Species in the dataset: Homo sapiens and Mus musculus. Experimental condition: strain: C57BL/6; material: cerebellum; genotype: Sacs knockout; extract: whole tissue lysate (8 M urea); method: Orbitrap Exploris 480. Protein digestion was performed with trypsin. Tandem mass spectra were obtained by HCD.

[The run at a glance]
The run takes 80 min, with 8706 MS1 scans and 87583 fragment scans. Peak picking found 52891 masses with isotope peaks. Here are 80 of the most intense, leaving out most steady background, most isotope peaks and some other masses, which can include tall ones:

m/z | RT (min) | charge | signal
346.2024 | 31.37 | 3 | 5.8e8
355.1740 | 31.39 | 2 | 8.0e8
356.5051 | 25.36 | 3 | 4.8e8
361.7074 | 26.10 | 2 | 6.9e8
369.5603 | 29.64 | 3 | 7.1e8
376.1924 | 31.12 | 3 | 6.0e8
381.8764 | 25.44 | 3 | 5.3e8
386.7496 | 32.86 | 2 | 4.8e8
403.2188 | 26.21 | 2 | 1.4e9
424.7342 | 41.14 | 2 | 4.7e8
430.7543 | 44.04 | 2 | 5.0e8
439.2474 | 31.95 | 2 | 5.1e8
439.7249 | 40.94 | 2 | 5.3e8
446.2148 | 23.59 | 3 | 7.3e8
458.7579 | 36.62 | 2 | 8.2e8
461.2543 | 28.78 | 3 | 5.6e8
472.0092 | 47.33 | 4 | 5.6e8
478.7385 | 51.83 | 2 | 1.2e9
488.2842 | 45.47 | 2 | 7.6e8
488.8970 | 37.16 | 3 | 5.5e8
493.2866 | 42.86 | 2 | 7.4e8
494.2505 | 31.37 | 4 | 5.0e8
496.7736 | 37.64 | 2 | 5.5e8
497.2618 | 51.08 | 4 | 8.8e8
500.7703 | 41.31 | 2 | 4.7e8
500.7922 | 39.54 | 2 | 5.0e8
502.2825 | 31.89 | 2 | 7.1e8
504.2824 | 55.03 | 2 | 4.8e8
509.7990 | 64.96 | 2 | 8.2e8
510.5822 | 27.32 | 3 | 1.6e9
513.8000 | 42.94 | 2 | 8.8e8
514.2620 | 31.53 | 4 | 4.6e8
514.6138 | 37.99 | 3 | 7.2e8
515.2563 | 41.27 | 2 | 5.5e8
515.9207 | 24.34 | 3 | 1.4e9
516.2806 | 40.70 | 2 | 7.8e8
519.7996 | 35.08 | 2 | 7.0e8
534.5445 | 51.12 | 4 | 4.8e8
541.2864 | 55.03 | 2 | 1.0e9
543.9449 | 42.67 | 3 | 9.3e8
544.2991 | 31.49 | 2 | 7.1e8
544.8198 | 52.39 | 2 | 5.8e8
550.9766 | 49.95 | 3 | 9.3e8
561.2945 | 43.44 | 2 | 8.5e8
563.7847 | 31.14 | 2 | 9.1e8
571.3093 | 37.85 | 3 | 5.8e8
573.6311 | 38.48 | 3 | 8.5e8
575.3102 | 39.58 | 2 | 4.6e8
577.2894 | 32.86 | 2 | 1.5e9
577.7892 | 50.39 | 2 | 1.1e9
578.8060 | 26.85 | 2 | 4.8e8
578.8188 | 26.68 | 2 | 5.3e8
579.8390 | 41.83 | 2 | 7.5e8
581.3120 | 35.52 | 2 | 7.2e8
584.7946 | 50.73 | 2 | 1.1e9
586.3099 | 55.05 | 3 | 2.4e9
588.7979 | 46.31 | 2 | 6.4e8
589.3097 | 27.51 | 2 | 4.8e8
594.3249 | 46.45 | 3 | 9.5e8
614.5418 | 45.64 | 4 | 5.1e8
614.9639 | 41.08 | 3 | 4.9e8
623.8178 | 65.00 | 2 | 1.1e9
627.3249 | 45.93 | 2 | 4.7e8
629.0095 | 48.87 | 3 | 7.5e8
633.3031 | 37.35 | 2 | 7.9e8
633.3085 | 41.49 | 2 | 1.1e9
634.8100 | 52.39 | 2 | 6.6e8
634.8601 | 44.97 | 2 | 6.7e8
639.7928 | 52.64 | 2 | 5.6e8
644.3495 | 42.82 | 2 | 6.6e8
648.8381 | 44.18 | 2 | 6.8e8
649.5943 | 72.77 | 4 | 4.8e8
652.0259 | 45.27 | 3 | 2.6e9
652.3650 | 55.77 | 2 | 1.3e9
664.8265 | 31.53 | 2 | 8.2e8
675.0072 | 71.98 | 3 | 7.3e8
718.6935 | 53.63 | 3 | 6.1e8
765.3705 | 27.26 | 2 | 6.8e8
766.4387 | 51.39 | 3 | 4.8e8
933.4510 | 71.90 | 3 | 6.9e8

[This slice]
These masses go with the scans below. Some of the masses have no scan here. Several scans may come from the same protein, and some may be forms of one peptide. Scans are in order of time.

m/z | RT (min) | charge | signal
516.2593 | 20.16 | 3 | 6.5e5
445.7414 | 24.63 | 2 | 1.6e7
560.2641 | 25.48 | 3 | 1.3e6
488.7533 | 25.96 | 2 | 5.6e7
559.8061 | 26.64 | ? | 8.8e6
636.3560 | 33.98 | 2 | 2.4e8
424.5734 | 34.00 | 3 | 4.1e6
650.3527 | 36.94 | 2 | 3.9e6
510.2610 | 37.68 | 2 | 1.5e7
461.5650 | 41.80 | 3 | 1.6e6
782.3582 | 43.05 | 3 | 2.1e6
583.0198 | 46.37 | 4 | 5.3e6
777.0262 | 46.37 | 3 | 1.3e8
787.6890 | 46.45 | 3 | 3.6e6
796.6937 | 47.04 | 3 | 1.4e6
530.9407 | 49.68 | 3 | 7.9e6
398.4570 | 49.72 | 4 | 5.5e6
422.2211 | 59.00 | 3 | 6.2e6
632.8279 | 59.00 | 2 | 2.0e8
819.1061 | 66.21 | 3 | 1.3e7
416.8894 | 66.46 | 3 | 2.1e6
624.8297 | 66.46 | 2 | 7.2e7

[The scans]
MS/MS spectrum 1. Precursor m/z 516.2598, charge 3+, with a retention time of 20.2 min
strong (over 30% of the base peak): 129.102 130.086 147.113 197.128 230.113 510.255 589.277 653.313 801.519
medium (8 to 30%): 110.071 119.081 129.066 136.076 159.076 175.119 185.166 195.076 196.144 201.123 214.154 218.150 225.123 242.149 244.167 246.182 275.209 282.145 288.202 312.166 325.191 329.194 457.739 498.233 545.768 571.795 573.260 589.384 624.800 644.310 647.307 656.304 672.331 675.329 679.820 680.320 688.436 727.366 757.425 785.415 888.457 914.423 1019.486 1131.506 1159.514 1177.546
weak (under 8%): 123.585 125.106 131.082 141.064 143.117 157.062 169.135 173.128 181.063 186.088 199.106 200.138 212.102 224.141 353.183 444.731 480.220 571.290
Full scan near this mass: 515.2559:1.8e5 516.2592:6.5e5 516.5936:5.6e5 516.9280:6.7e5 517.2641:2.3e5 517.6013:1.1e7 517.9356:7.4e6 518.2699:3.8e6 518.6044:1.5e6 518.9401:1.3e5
Rank 1: QLGASAMGRPEGSSAK
Match confidence: 0.99
Other candidates: none
Identified fragments: {"147.11": "y1", "218.15": "y2", "225.12": "y5(2+)", "675.33": "y7", "888.46": "y9", "444.73": "y9(2+)", "1019.49": "y10", "510.26": "y10(2+)", "545.77": "y11(2+)", "1177.55": "y12", "589.28": "y12(2+)", "624.80": "y13(2+)", "653.31": "y14(2+)", "242.15": "b2", "129.10": "y1-H2O", "130.09": "y1-NH3", "200.14": "y2-H2O", "201.12": "y2-NH3", "644.31": "y14-H2O(2+)", "224.14": "b2-H2O", "282.15": "b3-NH3", "353.18": "b4-NH3", "656.30": "b14-H2O(2+)", "214.15": "a2", "129.07": "internal GA", "131.08": "internal AS-CO", "141.06": "internal AS-H2O", "159.08": "internal AS", "212.10": "internal ASA-H2O", "230.11": "internal ASA"}

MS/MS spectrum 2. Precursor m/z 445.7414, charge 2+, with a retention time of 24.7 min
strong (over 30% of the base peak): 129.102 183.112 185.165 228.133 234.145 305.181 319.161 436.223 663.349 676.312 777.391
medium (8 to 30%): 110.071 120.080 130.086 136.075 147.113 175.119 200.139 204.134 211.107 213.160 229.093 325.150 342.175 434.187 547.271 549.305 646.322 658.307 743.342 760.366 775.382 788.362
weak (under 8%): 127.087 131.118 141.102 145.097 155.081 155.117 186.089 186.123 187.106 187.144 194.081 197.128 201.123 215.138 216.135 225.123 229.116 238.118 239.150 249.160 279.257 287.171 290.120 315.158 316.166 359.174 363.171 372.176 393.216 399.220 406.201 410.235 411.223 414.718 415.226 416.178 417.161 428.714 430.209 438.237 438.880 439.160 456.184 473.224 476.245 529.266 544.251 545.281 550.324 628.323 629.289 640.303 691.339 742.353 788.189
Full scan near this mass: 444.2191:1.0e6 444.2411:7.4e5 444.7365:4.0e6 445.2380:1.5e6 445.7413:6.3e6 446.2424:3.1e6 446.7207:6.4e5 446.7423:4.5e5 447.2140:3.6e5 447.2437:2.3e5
Rank 1: LNNLMASK
Match confidence: 0.99
Other candidates: none
Identified fragments: {"147.11": "y1", "234.15": "y2", "305.18": "y3", "436.22": "y4", "549.31": "y5", "663.35": "y6", "777.39": "y7", "228.13": "b2", "342.18": "b3", "129.10": "y1-H2O", "130.09": "y1-NH3", "216.14": "y2-H2O", "287.17": "y3-H2O", "646.32": "y6-NH3", "760.37": "y7-NH3", "211.11": "b2-NH3", "325.15": "b3-NH3", "438.24": "b4-NH3", "200.14": "a2", "229.09": "internal NN", "316.17": "internal LMA", "359.17": "internal NLM", "430.21": "internal NLMA"}

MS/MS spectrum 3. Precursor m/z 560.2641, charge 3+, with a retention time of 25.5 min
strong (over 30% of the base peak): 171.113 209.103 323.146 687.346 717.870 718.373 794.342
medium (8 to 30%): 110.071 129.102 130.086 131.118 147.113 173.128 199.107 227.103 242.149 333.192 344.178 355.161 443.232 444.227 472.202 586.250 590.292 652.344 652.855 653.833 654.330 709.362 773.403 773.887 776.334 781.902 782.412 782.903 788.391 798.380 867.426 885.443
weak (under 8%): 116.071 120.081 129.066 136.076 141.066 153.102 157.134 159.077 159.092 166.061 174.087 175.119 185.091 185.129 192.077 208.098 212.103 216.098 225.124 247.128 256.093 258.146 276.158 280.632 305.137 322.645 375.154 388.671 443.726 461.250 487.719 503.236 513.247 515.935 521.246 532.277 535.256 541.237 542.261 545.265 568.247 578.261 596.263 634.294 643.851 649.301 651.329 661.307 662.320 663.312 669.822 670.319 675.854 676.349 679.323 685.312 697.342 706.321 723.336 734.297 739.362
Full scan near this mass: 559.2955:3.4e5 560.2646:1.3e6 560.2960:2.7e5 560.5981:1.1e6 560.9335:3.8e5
Rank 1: AHNPTGTDPTPEQWK
Match confidence: 0.99
Other candidates: none
Identified fragments: {"147.11": "y1", "333.19": "y2", "461.25": "y3", "590.29": "y4", "687.35": "y5", "344.18": "y5(2+)", "788.39": "y6", "885.44": "y7", "209.10": "b2", "323.15": "b3", "521.25": "b5", "794.34": "b8", "129.10": "y1-H2O", "130.09": "y1-NH3", "444.23": "y3-NH3", "670.32": "y5-NH3", "542.26": "y9-H2O(2+)", "669.82": "y12-H2O(2+)", "305.14": "b3-H2O", "503.24": "b5-H2O", "280.63": "b6-H2O(2+)", "661.31": "b7-H2O", "776.33": "b8-H2O", "388.67": "b8-H2O(2+)", "487.72": "b10-H2O(2+)", "141.07": "internal TG-H2O", "159.08": "internal TG", "171.11": "internal PT-CO", "199.11": "internal PT", "212.10": "internal NP", "227.10": "internal PE", "355.16": "internal PEQ", "375.15": "internal TGTD", "472.20": "internal PTGTD", "541.24": "internal PEQW", "110.07": "imm. H", "159.09": "imm. W"}

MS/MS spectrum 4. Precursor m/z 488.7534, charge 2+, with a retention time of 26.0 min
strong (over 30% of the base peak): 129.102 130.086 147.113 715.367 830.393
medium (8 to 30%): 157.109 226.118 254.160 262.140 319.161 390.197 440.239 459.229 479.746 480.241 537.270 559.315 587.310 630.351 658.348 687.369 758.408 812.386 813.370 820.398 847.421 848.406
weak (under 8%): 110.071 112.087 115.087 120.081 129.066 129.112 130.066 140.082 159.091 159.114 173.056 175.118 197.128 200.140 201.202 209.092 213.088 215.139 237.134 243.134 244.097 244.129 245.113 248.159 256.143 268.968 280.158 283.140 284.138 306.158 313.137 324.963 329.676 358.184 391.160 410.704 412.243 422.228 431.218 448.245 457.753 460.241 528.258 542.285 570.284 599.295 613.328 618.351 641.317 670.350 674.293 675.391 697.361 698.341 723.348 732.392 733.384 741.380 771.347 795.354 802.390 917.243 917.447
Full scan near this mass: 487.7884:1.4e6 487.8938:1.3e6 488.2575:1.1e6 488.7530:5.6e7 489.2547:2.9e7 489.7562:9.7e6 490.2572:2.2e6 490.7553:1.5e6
Rank 1: RPWFAGDK
Match confidence: 0.99
Other candidates: none
Identified fragments: {"147.11": "y1", "262.14": "y2", "319.16": "y3", "390.20": "y4", "537.27": "y5", "723.35": "y6", "820.40": "y7", "410.70": "y7(2+)", "254.16": "b2", "440.24": "b3", "587.31": "b4", "658.35": "b5", "329.68": "b5(2+)", "715.37": "b6", "358.18": "b6(2+)", "830.39": "b7", "129.10": "y1-H2O", "130.09": "y1-NH3", "244.13": "y2-H2O", "245.11": "y2-NH3", "802.39": "y7-H2O", "237.13": "b2-NH3", "422.23": "b3-H2O", "570.28": "b4-NH3", "641.32": "b5-NH3", "697.36": "b6-H2O", "698.34": "b6-NH3", "812.39": "b7-H2O", "813.37": "b7-NH3", "129.11": "a1", "412.24": "a3", "559.32": "a4", "630.35": "a5", "687.37": "a6", "479.75": "precursor-H2O(2+)", "480.24": "precursor-NH3(2+)", "129.07": "internal AG", "173.06": "internal GD", "256.14": "internal PW-CO", "284.14": "internal PW", "391.16": "internal FAGD", "674.29": "internal PWFAGD", "112.09": "imm. R-NH3", "120.08": "imm. F", "159.09": "imm. W"}

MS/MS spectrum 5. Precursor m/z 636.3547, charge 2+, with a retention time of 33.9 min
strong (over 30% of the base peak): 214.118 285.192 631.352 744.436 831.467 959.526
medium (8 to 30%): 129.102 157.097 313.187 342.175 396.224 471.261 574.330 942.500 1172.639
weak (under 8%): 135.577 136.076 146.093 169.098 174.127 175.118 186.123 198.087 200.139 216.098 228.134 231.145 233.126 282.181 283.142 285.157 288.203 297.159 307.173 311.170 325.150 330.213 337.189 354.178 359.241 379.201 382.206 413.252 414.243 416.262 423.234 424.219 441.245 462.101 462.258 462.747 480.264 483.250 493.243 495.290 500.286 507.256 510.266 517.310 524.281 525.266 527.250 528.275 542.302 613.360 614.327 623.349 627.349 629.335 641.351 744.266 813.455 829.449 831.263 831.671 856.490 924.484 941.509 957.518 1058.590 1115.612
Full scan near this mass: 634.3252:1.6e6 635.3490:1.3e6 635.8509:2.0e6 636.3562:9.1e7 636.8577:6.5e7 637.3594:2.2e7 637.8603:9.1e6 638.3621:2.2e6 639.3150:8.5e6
Rank 1: VGGVQSLGGTGALR
Match confidence: 0.99
Other candidates: none
Identified fragments: {"175.12": "y1", "288.20": "y2", "359.24": "y3", "416.26": "y4", "517.31": "y5", "574.33": "y6", "631.35": "y7", "744.44": "y8", "831.47": "y9", "959.53": "y10", "480.26": "y10(2+)", "1058.59": "y11", "1115.61": "y12", "1172.64": "y13", "157.10": "b2", "214.12": "b3", "313.19": "b4", "441.25": "b5", "528.28": "b6", "500.29": "y5-NH3", "614.33": "y7-NH3", "307.17": "y7-H2O(2+)", "813.46": "y9-H2O", "941.51": "y10-H2O", "942.50": "y10-NH3", "471.26": "y10-H2O(2+)", "423.23": "b5-H2O", "424.22": "b5-NH3", "510.27": "b6-H2O", "623.35": "b7-H2O", "129.10": "a2", "186.12": "a3", "285.19": "a4", "413.25": "a5", "627.35": "precursor-H2O(2+)", "198.09": "internal QS-H2O", "200.14": "internal VQ-CO", "216.10": "internal QS", "228.13": "internal VQ", "285.16": "internal GVQ", "342.18": "internal GGVQ"}

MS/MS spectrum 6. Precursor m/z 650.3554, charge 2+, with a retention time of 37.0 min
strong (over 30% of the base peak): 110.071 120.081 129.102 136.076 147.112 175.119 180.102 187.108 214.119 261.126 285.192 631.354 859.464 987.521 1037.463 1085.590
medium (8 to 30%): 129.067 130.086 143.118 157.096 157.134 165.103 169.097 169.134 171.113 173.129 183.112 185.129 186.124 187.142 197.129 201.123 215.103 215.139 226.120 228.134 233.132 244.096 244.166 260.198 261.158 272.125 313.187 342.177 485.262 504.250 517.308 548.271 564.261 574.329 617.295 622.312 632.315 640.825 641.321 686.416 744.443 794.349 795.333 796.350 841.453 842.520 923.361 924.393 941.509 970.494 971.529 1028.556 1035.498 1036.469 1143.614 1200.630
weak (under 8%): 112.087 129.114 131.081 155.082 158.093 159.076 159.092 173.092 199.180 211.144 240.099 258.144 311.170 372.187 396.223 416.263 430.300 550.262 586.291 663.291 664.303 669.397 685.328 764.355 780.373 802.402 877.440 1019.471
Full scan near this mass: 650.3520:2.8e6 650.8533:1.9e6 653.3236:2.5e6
Relative to scan 5, the neutral mass is about 28.00 Da heavier. The peaks in common include that scan's b3, b4, y1, y4, y5, y6, y7 and y8. Moved by the same mass: scan 5's y9 to 859.46, y10 to 987.52, y12 to 1143.61, y13 to 1200.63.
Rank 1: VGGVQS(fo)LGGTGALR
Match confidence: 0.90
Other candidates: none
Identified fragments: {"175.12": "y1", "416.26": "y4", "517.31": "y5", "574.33": "y6", "631.35": "y7", "744.44": "y8", "859.46": "y9", "987.52": "y10", "1143.61": "y12", "1200.63": "y13", "157.10": "b2", "214.12": "b3", "313.19": "b4", "158.09": "y1-NH3", "841.45": "y9-H2O", "970.49": "y10-NH3", "485.26": "y10-H2O(2+)", "129.10": "a2", "186.12": "a3", "285.19": "a4", "228.13": "internal LGG", "342.18": "internal GGVQ", "112.09": "imm. R-NH3", "129.11": "imm. R"}

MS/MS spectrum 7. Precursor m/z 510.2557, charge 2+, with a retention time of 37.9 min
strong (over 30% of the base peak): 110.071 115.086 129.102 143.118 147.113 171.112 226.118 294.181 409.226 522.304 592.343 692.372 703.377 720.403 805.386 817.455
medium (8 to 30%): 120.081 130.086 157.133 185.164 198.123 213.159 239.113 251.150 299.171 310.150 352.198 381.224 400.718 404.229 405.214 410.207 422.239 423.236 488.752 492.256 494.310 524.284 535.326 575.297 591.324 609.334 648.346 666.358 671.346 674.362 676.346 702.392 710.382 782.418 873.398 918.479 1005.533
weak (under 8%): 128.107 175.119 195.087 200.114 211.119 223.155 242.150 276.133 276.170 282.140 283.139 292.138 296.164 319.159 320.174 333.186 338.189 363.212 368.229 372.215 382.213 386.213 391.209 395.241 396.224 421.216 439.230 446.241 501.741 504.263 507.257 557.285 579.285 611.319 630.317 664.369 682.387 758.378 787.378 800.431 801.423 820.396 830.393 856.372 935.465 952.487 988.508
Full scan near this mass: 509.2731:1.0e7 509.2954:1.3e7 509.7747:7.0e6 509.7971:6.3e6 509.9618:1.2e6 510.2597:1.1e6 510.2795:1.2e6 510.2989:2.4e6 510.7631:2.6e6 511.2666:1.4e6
Rank 1: (carb)-RPWFAGDK
Match confidence: 0.35
Other candidates: none
Identified fragments: {"147.11": "y1", "319.16": "y3", "820.40": "y7", "200.11": "b1", "630.32": "b4", "758.38": "b6", "873.40": "b7", "129.10": "y1-H2O", "130.09": "y1-NH3", "856.37": "b7-NH3", "501.74": "precursor-NH3(2+)", "120.08": "imm. F"}

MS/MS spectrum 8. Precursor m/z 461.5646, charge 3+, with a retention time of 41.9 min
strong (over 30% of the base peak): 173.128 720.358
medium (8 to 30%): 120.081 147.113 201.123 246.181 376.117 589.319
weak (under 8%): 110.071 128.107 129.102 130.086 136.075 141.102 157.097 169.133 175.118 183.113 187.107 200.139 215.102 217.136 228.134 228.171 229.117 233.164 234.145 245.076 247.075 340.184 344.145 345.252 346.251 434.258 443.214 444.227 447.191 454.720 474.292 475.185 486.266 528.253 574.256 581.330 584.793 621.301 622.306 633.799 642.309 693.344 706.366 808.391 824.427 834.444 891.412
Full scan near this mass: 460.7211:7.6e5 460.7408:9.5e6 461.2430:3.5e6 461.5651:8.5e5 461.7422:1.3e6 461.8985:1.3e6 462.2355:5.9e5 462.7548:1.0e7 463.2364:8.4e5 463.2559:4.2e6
Rank 1: VDLFNDSNRFR
Match confidence: 0.90
Other candidates: none
Identified fragments: {"175.12": "y1", "340.18": "y5(2+)", "454.72": "y7(2+)", "528.25": "y8(2+)", "584.79": "y9(2+)", "642.31": "y10(2+)", "215.10": "b2", "891.41": "y7-NH3", "633.80": "y10-NH3(2+)", "187.11": "a2", "120.08": "imm. F"}
Probably mixed in: SLMDEVVK, 2+, precursor 460.74. Ions: y1 147.11, b2 201.12, y2 246.18, b4 447.19, y4 474.29, y5 589.32, y6 720.36

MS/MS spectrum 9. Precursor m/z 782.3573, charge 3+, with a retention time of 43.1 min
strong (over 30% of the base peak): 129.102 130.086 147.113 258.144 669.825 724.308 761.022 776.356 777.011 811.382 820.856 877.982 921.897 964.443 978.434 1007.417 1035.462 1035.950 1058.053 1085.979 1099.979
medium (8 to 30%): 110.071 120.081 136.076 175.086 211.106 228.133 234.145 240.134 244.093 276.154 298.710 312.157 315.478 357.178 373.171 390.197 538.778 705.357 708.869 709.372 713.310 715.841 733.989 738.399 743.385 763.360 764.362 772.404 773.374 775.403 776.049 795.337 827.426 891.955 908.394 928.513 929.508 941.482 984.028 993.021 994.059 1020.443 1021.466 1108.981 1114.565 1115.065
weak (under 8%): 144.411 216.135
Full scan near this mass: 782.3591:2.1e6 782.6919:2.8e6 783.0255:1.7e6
Rank 1: RYTMGDAPDFDRSQW(ox)LNEK
Match confidence: 0.90
Other candidates: none
Identified fragments: {"147.11": "y1", "276.15": "y2", "390.20": "y3", "705.36": "y5", "538.78": "y8(2+)", "669.83": "y10(2+)", "811.38": "y13(2+)", "724.31": "b6", "795.34": "b7", "1007.42": "b9", "713.31": "b12(2+)", "820.86": "b14(2+)", "921.90": "b15(2+)", "978.43": "b16(2+)", "1035.46": "b17(2+)", "1099.98": "b18(2+)", "129.10": "y1-H2O", "130.09": "y1-NH3", "258.14": "y2-H2O", "373.17": "y3-NH3", "1085.98": "y18-H2O(2+)", "776.36": "precursor-H2O(3+)", "228.13": "internal LN", "244.09": "internal NE", "357.18": "internal LNE", "120.08": "imm. F", "136.08": "imm. Y"}

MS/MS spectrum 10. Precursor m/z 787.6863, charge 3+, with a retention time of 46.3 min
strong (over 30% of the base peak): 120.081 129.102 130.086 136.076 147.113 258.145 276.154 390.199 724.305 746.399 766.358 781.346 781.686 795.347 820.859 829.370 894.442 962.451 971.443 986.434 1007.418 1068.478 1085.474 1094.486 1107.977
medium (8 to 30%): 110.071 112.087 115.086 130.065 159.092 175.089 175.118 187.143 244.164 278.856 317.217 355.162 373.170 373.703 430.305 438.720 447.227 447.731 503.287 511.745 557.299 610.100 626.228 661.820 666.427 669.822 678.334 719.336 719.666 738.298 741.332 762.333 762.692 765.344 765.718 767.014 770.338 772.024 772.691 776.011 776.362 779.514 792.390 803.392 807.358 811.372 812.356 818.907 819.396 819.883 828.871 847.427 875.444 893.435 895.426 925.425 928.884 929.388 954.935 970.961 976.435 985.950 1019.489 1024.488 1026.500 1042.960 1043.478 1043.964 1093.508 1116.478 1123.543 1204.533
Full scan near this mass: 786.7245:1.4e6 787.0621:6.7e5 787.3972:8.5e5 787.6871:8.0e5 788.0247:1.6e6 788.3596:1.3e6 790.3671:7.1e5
Rank 1: RYTMGDAPDFDRSQW(diox)LNEK
Match confidence: 0.40
Other candidates: none
Identified fragments: {"147.11": "y1", "276.15": "y2", "390.20": "y3", "503.29": "y4", "819.40": "y13(2+)", "724.31": "b6", "795.35": "b7", "1007.42": "b9", "820.86": "b14(2+)", "986.43": "b16(2+)", "1043.48": "b17(2+)", "1107.98": "b18(2+)", "129.10": "y1-H2O", "130.09": "y1-NH3", "258.15": "y2-H2O", "373.17": "y3-NH3", "1094.49": "y18-NH3(2+)", "812.36": "b14-NH3(2+)", "781.69": "precursor-H2O(3+)", "112.09": "imm. R-NH3", "120.08": "imm. F", "136.08": "imm. Y", "159.09": "imm. W"}

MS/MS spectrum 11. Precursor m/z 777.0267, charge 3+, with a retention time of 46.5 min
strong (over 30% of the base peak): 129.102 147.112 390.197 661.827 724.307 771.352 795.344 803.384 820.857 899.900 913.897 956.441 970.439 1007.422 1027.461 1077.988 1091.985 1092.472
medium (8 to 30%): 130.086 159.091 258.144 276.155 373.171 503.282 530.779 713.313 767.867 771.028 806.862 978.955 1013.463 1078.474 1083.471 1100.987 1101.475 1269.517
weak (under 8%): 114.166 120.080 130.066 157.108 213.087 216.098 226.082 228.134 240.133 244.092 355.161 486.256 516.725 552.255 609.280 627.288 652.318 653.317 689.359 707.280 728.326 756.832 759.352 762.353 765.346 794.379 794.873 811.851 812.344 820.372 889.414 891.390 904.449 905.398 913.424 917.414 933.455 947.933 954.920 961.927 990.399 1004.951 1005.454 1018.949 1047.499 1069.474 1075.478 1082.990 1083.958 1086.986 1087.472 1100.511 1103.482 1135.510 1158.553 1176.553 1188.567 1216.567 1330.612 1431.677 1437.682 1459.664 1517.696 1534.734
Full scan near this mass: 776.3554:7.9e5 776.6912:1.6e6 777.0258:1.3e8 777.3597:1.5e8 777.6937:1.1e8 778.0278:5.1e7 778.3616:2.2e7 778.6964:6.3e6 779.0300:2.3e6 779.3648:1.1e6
Compared with scan 9, this peptide measures about 15.99 Da lighter. Recurring here: that scan's b6, b7, b9, b12(2+), b14(2+), y1, y2 and y3. Moved by the same mass, divided by the ion's charge: that scan's b15(2+) to 913.90, b16(2+) to 970.44, b17(2+) to 1027.46, b18(2+) to 1091.99, y5 to 689.36.
Rank 1: RYTMGDAPDFDRSQWLNEK
Match confidence: 0.99
Other candidates: none
Identified fragments: {"147.11": "y1", "276.16": "y2", "390.20": "y3", "503.28": "y4", "689.36": "y5", "904.45": "y7", "530.78": "y8(2+)", "661.83": "y10(2+)", "1437.68": "y11", "1534.73": "y12", "767.87": "y12(2+)", "803.38": "y13(2+)", "889.41": "y15(2+)", "954.92": "y16(2+)", "1005.45": "y17(2+)", "1086.99": "y18(2+)", "552.26": "b4", "609.28": "b5", "724.31": "b6", "795.34": "b7", "1007.42": "b9", "1269.52": "b11", "713.31": "b12(2+)", "756.83": "b13(2+)", "820.86": "b14(2+)", "913.90": "b15(2+)", "970.44": "b16(2+)", "1027.46": "b17(2+)", "1091.99": "b18(2+)", "129.10": "y1-H2O", "130.09": "y1-NH3", "258.14": "y2-H2O", "130.07": "y2-NH3(2+)", "373.17": "y3-NH3", "486.26": "y4-NH3", "1158.55": "y9-NH3", "653.32": "y10-NH3(2+)", "1517.70": "y12-NH3", "759.35": "y12-NH3(2+)", "794.38": "y13-H2O(2+)", "794.87": "y13-NH3(2+)", "1077.99": "y18-H2O(2+)", "1078.47": "y18-NH3(2+)", "707.28": "b6-NH3", "990.40": "b9-NH3", "811.85": "b14-H2O(2+)", "812.34": "b14-NH3(2+)", "961.93": "b16-NH3(2+)", "1018.95": "b17-NH3(2+)", "1083.47": "b18-NH3(2+)", "771.03": "precursor-H2O(3+)", "771.35": "precursor-NH3(3+)", "213.09": "internal PD", "216.10": "internal SQ", "226.08": "internal NE-H2O", "228.13": "internal LN", "244.09": "internal NE", "120.08": "imm. F", "159.09": "imm. W"}

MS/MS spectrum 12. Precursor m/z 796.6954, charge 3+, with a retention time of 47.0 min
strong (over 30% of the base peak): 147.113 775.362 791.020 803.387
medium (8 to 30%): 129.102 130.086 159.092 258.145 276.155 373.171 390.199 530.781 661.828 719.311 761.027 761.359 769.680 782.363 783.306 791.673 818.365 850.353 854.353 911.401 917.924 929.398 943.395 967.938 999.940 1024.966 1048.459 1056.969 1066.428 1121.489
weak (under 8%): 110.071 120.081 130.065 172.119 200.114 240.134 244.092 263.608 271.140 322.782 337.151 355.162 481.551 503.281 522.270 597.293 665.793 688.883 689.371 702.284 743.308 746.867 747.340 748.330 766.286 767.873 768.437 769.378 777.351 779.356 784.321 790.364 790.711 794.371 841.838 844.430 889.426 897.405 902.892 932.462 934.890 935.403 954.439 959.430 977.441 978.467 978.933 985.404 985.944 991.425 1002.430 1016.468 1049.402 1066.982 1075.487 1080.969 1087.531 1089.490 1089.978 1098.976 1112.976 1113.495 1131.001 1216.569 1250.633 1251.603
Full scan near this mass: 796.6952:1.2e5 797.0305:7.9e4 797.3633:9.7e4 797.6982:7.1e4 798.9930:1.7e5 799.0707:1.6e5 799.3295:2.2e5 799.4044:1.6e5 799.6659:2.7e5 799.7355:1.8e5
Relative to scan 9, the neutral mass is about 43.01 Da heavier. Recurring here: that scan's y1, y2 and y3. Moved by the same mass, divided by the ion's charge: scan 9's b15(2+) to 943.40, b16(2+) to 999.94, b17(2+) to 1056.97, b18(2+) to 1121.49.
Rank 1: (carb)-RYTM(ox)GDAPDFDRSQWLNEK
Match confidence: 0.75
Other candidates: none
Identified fragments: {"147.11": "y1", "276.16": "y2", "390.20": "y3", "503.28": "y4", "689.37": "y5", "530.78": "y8(2+)", "661.83": "y10(2+)", "767.87": "y12(2+)", "803.39": "y13(2+)", "889.43": "y15(2+)", "200.11": "b1", "783.31": "b6", "854.35": "b7", "1066.43": "b9", "850.35": "b14(2+)", "943.40": "b15(2+)", "999.94": "b16(2+)", "1056.97": "b17(2+)", "1121.49": "b18(2+)", "129.10": "y1-H2O", "130.09": "y1-NH3", "258.15": "y2-H2O", "373.17": "y3-NH3", "522.27": "y8-NH3(2+)", "794.37": "y13-H2O(2+)", "719.31": "b6-CH4SO", "766.29": "b6-NH3", "1002.43": "b9-CH4SO", "1049.40": "b9-NH3", "841.84": "b14-NH3(2+)", "934.89": "b15-NH3(2+)", "991.43": "b16-NH3(2+)", "1048.46": "b17-NH3(2+)", "1112.98": "b18-NH3(2+)", "172.12": "a1", "775.36": "precursor-CH4SO(3+)", "791.02": "precursor-NH3(3+)", "244.09": "internal NE", "120.08": "imm. F", "159.09": "imm. W"}

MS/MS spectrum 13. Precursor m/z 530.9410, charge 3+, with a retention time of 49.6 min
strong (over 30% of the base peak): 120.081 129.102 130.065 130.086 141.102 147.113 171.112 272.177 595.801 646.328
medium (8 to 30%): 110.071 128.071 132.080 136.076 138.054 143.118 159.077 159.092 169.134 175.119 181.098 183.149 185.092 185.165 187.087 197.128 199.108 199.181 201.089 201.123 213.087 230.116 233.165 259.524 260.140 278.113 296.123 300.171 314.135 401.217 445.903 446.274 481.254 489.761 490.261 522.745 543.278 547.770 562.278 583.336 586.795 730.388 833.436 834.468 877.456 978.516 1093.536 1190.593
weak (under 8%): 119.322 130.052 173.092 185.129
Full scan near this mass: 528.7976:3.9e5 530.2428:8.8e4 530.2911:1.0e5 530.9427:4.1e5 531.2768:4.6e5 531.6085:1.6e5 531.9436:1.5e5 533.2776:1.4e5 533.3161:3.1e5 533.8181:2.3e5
Rank 1: IWTPDTFFHNGKK
Match confidence: 0.99
Other candidates: none
Identified fragments: {"147.11": "y1", "446.27": "y4", "583.34": "y5", "730.39": "y6", "877.46": "y7", "978.52": "y8", "489.76": "y8(2+)", "1093.54": "y9", "1190.59": "y10", "595.80": "y10(2+)", "646.33": "y11(2+)", "300.17": "b2", "401.22": "b3", "129.10": "y1-H2O", "130.09": "y1-NH3", "481.25": "y8-NH3(2+)", "586.80": "y10-H2O(2+)", "272.18": "a2", "171.11": "internal TP-CO", "181.10": "internal TP-H2O", "185.09": "internal PD-CO", "199.11": "internal TP", "213.09": "internal PD", "296.12": "internal TPD-H2O", "314.14": "internal TPD", "110.07": "imm. H", "120.08": "imm. F", "159.09": "imm. W"}

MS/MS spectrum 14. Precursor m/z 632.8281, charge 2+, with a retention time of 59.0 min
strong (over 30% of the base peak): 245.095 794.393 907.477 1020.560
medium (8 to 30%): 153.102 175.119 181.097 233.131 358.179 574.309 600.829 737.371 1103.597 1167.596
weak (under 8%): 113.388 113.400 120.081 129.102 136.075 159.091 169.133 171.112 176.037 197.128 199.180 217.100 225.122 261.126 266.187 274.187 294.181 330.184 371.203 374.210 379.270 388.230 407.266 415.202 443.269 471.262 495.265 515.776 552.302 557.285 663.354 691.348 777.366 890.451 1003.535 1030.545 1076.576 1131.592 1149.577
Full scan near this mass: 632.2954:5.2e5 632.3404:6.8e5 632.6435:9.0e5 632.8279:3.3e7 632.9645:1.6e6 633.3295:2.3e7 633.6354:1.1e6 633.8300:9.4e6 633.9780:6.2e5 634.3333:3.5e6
Rank 1: PM(ox)ILGYWNVR
Match confidence: 0.99
Other candidates: none
Identified fragments: {"175.12": "y1", "274.19": "y2", "388.23": "y3", "574.31": "y4", "737.37": "y5", "794.39": "y6", "907.48": "y7", "1020.56": "y8", "1167.60": "y9", "245.10": "b2", "358.18": "b3", "471.26": "b4", "691.35": "b6", "371.20": "y3-NH3", "557.29": "y4-NH3", "777.37": "y6-NH3", "890.45": "y7-NH3", "1003.54": "y8-NH3", "1103.60": "y9-CH4SO", "181.10": "b2-CH4SO", "294.18": "b3-CH4SO", "407.27": "b4-CH4SO", "217.10": "a2", "330.18": "a3", "443.27": "a4", "663.35": "a6", "600.83": "precursor-CH4SO(2+)", "171.11": "internal LG", "233.13": "internal M(ox)I-CO", "261.13": "internal M(ox)I", "374.21": "internal M(ox)IL", "136.08": "imm. Y", "159.09": "imm. W"}

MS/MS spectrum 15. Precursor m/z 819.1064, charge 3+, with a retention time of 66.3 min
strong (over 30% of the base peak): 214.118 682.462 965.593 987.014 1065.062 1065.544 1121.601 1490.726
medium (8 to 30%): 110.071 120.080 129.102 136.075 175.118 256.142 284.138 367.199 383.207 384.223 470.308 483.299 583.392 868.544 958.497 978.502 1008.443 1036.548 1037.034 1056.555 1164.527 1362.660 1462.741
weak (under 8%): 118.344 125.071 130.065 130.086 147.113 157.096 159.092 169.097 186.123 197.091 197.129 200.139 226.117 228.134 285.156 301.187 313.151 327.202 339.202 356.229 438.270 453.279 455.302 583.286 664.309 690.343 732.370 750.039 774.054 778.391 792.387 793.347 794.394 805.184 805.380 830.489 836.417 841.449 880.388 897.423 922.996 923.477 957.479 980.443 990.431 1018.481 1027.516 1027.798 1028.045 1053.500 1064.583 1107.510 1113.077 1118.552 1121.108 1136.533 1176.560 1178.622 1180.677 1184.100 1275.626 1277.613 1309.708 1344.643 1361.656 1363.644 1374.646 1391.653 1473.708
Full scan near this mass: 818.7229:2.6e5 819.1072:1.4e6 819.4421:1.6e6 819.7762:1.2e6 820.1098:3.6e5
Rank 1: VNLGVGAYRTDESQPWVLPVVR
Match confidence: 0.99
Other candidates: none
Identified fragments: {"175.12": "y1", "470.31": "y4", "583.39": "y5", "682.46": "y6", "868.54": "y7", "965.59": "y8", "1180.68": "y10", "1309.71": "y11", "841.45": "y14(2+)", "923.00": "y15(2+)", "958.50": "y16(2+)", "987.01": "y17(2+)", "1036.55": "y18(2+)", "1065.06": "y19(2+)", "1121.60": "y20(2+)", "1178.62": "y21(2+)", "214.12": "b2", "327.20": "b3", "384.22": "b4", "483.30": "b5", "1275.63": "b12", "1362.66": "b13", "1490.73": "b14", "794.39": "b15(2+)", "356.23": "y3-NH3", "453.28": "y4-NH3", "978.50": "y17-NH3(2+)", "1028.05": "y18-NH3(2+)", "1056.56": "y19-NH3(2+)", "1113.08": "y20-NH3(2+)", "197.09": "b2-NH3", "367.20": "b4-NH3", "1344.64": "b13-H2O", "1473.71": "b14-NH3", "186.12": "a2", "129.10": "internal GV-CO", "157.10": "internal GV", "197.13": "internal PV", "200.14": "internal NL-CO", "226.12": "internal QP", "228.13": "internal NL", "256.14": "internal PW-CO", "284.14": "internal PW", "285.16": "internal NLG", "313.15": "internal SQP", "383.21": "internal PWV", "136.08": "imm. Y", "159.09": "imm. W"}

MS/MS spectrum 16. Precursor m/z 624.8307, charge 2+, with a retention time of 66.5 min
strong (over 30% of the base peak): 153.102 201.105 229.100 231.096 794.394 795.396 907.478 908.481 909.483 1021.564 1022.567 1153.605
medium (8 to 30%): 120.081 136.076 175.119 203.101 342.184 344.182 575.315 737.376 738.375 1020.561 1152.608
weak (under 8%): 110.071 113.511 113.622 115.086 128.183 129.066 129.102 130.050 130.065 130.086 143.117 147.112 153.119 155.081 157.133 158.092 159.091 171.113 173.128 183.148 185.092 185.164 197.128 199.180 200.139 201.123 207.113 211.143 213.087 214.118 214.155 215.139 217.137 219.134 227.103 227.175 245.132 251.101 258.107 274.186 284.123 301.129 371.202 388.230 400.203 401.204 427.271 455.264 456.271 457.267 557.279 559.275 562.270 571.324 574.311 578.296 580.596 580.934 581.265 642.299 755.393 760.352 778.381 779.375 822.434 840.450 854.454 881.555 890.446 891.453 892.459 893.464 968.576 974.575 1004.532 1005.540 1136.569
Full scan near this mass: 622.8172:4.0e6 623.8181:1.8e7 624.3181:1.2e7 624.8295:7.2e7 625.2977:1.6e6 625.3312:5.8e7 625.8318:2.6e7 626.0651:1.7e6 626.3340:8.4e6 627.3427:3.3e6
Compared with scan 14, the neutral mass is about 15.99 Da lighter. Recurring here: that scan's y1, y2, y3, y4, y5, y6, y7 and y8. Shifted by that mass: that scan's b2 to 229.10, b3 to 342.18, b4 to 455.26.
Rank 1: PMILGYWNVR
Match confidence: 0.99
Other candidates: none
Identified fragments: {"175.12": "y1", "274.19": "y2", "388.23": "y3", "574.31": "y4", "737.38": "y5", "794.39": "y6", "907.48": "y7", "1020.56": "y8", "229.10": "b2", "342.18": "b3", "455.26": "b4", "158.09": "y1-NH3", "371.20": "y3-NH3", "557.28": "y4-NH3", "890.45": "y7-NH3", "201.11": "a2", "427.27": "a4", "136.08": "imm. Y", "159.09": "imm. W"}

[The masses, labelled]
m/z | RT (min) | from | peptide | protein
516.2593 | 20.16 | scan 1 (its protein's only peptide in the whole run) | QLGASAMGRPEGSSAK | Ttc39b (rests on one peptide)
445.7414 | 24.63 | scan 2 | LNNLMASK | Gabra1 (or a close relative)
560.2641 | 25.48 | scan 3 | AHNPTGTDPTPEQWK | Got1
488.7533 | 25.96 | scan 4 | RPWFAGDK | Gstm1 (or a close relative)
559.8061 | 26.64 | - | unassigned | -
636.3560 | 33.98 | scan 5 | VGGVQSLGGTGALR | Got1
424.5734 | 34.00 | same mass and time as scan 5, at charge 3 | VGGVQSLGGTGALR | Got1
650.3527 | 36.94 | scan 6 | VGGVQS(fo)LGGTGALR | Got1
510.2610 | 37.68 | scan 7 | (carb)-RPWFAGDK (only a guess) | Gstm1 (or a close relative), if the peptide is right
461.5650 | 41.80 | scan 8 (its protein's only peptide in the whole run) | VDLFNDSNRFR | C2cd5 (rests on one peptide)
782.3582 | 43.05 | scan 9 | RYTMGDAPDFDRSQW(ox)LNEK | Gstm1
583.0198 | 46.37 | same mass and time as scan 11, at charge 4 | RYTMGDAPDFDRSQWLNEK | Gstm1
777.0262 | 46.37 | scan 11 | RYTMGDAPDFDRSQWLNEK | Gstm1
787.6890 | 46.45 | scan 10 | RYTMGDAPDFDRSQW(diox)LNEK (only a guess) | Gstm1, if the peptide is right
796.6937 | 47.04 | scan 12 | (carb)-RYTM(ox)GDAPDFDRSQWLNEK (uncertain) | Gstm1, if the peptide is right
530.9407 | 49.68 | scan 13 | IWTPDTFFHNGKK | Gabra1 (or a close relative)
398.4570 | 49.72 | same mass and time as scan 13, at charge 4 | IWTPDTFFHNGKK | Gabra1 (or a close relative)
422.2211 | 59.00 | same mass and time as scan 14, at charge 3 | PM(ox)ILGYWNVR | Gstm1
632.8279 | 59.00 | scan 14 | PM(ox)ILGYWNVR | Gstm1
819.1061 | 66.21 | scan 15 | VNLGVGAYRTDESQPWVLPVVR | Got1
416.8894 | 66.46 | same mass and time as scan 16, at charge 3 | PMILGYWNVR | Gstm1
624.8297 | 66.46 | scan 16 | PMILGYWNVR | Gstm1

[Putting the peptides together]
- Scans 2 and 13: 2 peptides of Gamma-aminobutyric acid receptor subunit alpha-1 (Gabra1, P62812). These scans cover residues 112-132 of its 455 residues. Each could also come from a close relative.
- Scans 3, 5, 6 and 15: 3 peptides of Aspartate aminotransferase, cytoplasmic (Got1, P05201). These scans cover residues 34-55, 101-114 and 193-207 of its 413 residues.
- Scans 4, 9, 11, 14 and 16: 3 peptides of Glutathione S-transferase Mu 1 (Gstm1, P10649). These scans cover residues 2-11, 32-50 and 145-152 of its 218 residues. 1 of the peptides could also come from a close relative. Scans 7, 10 and 12 may belong here too.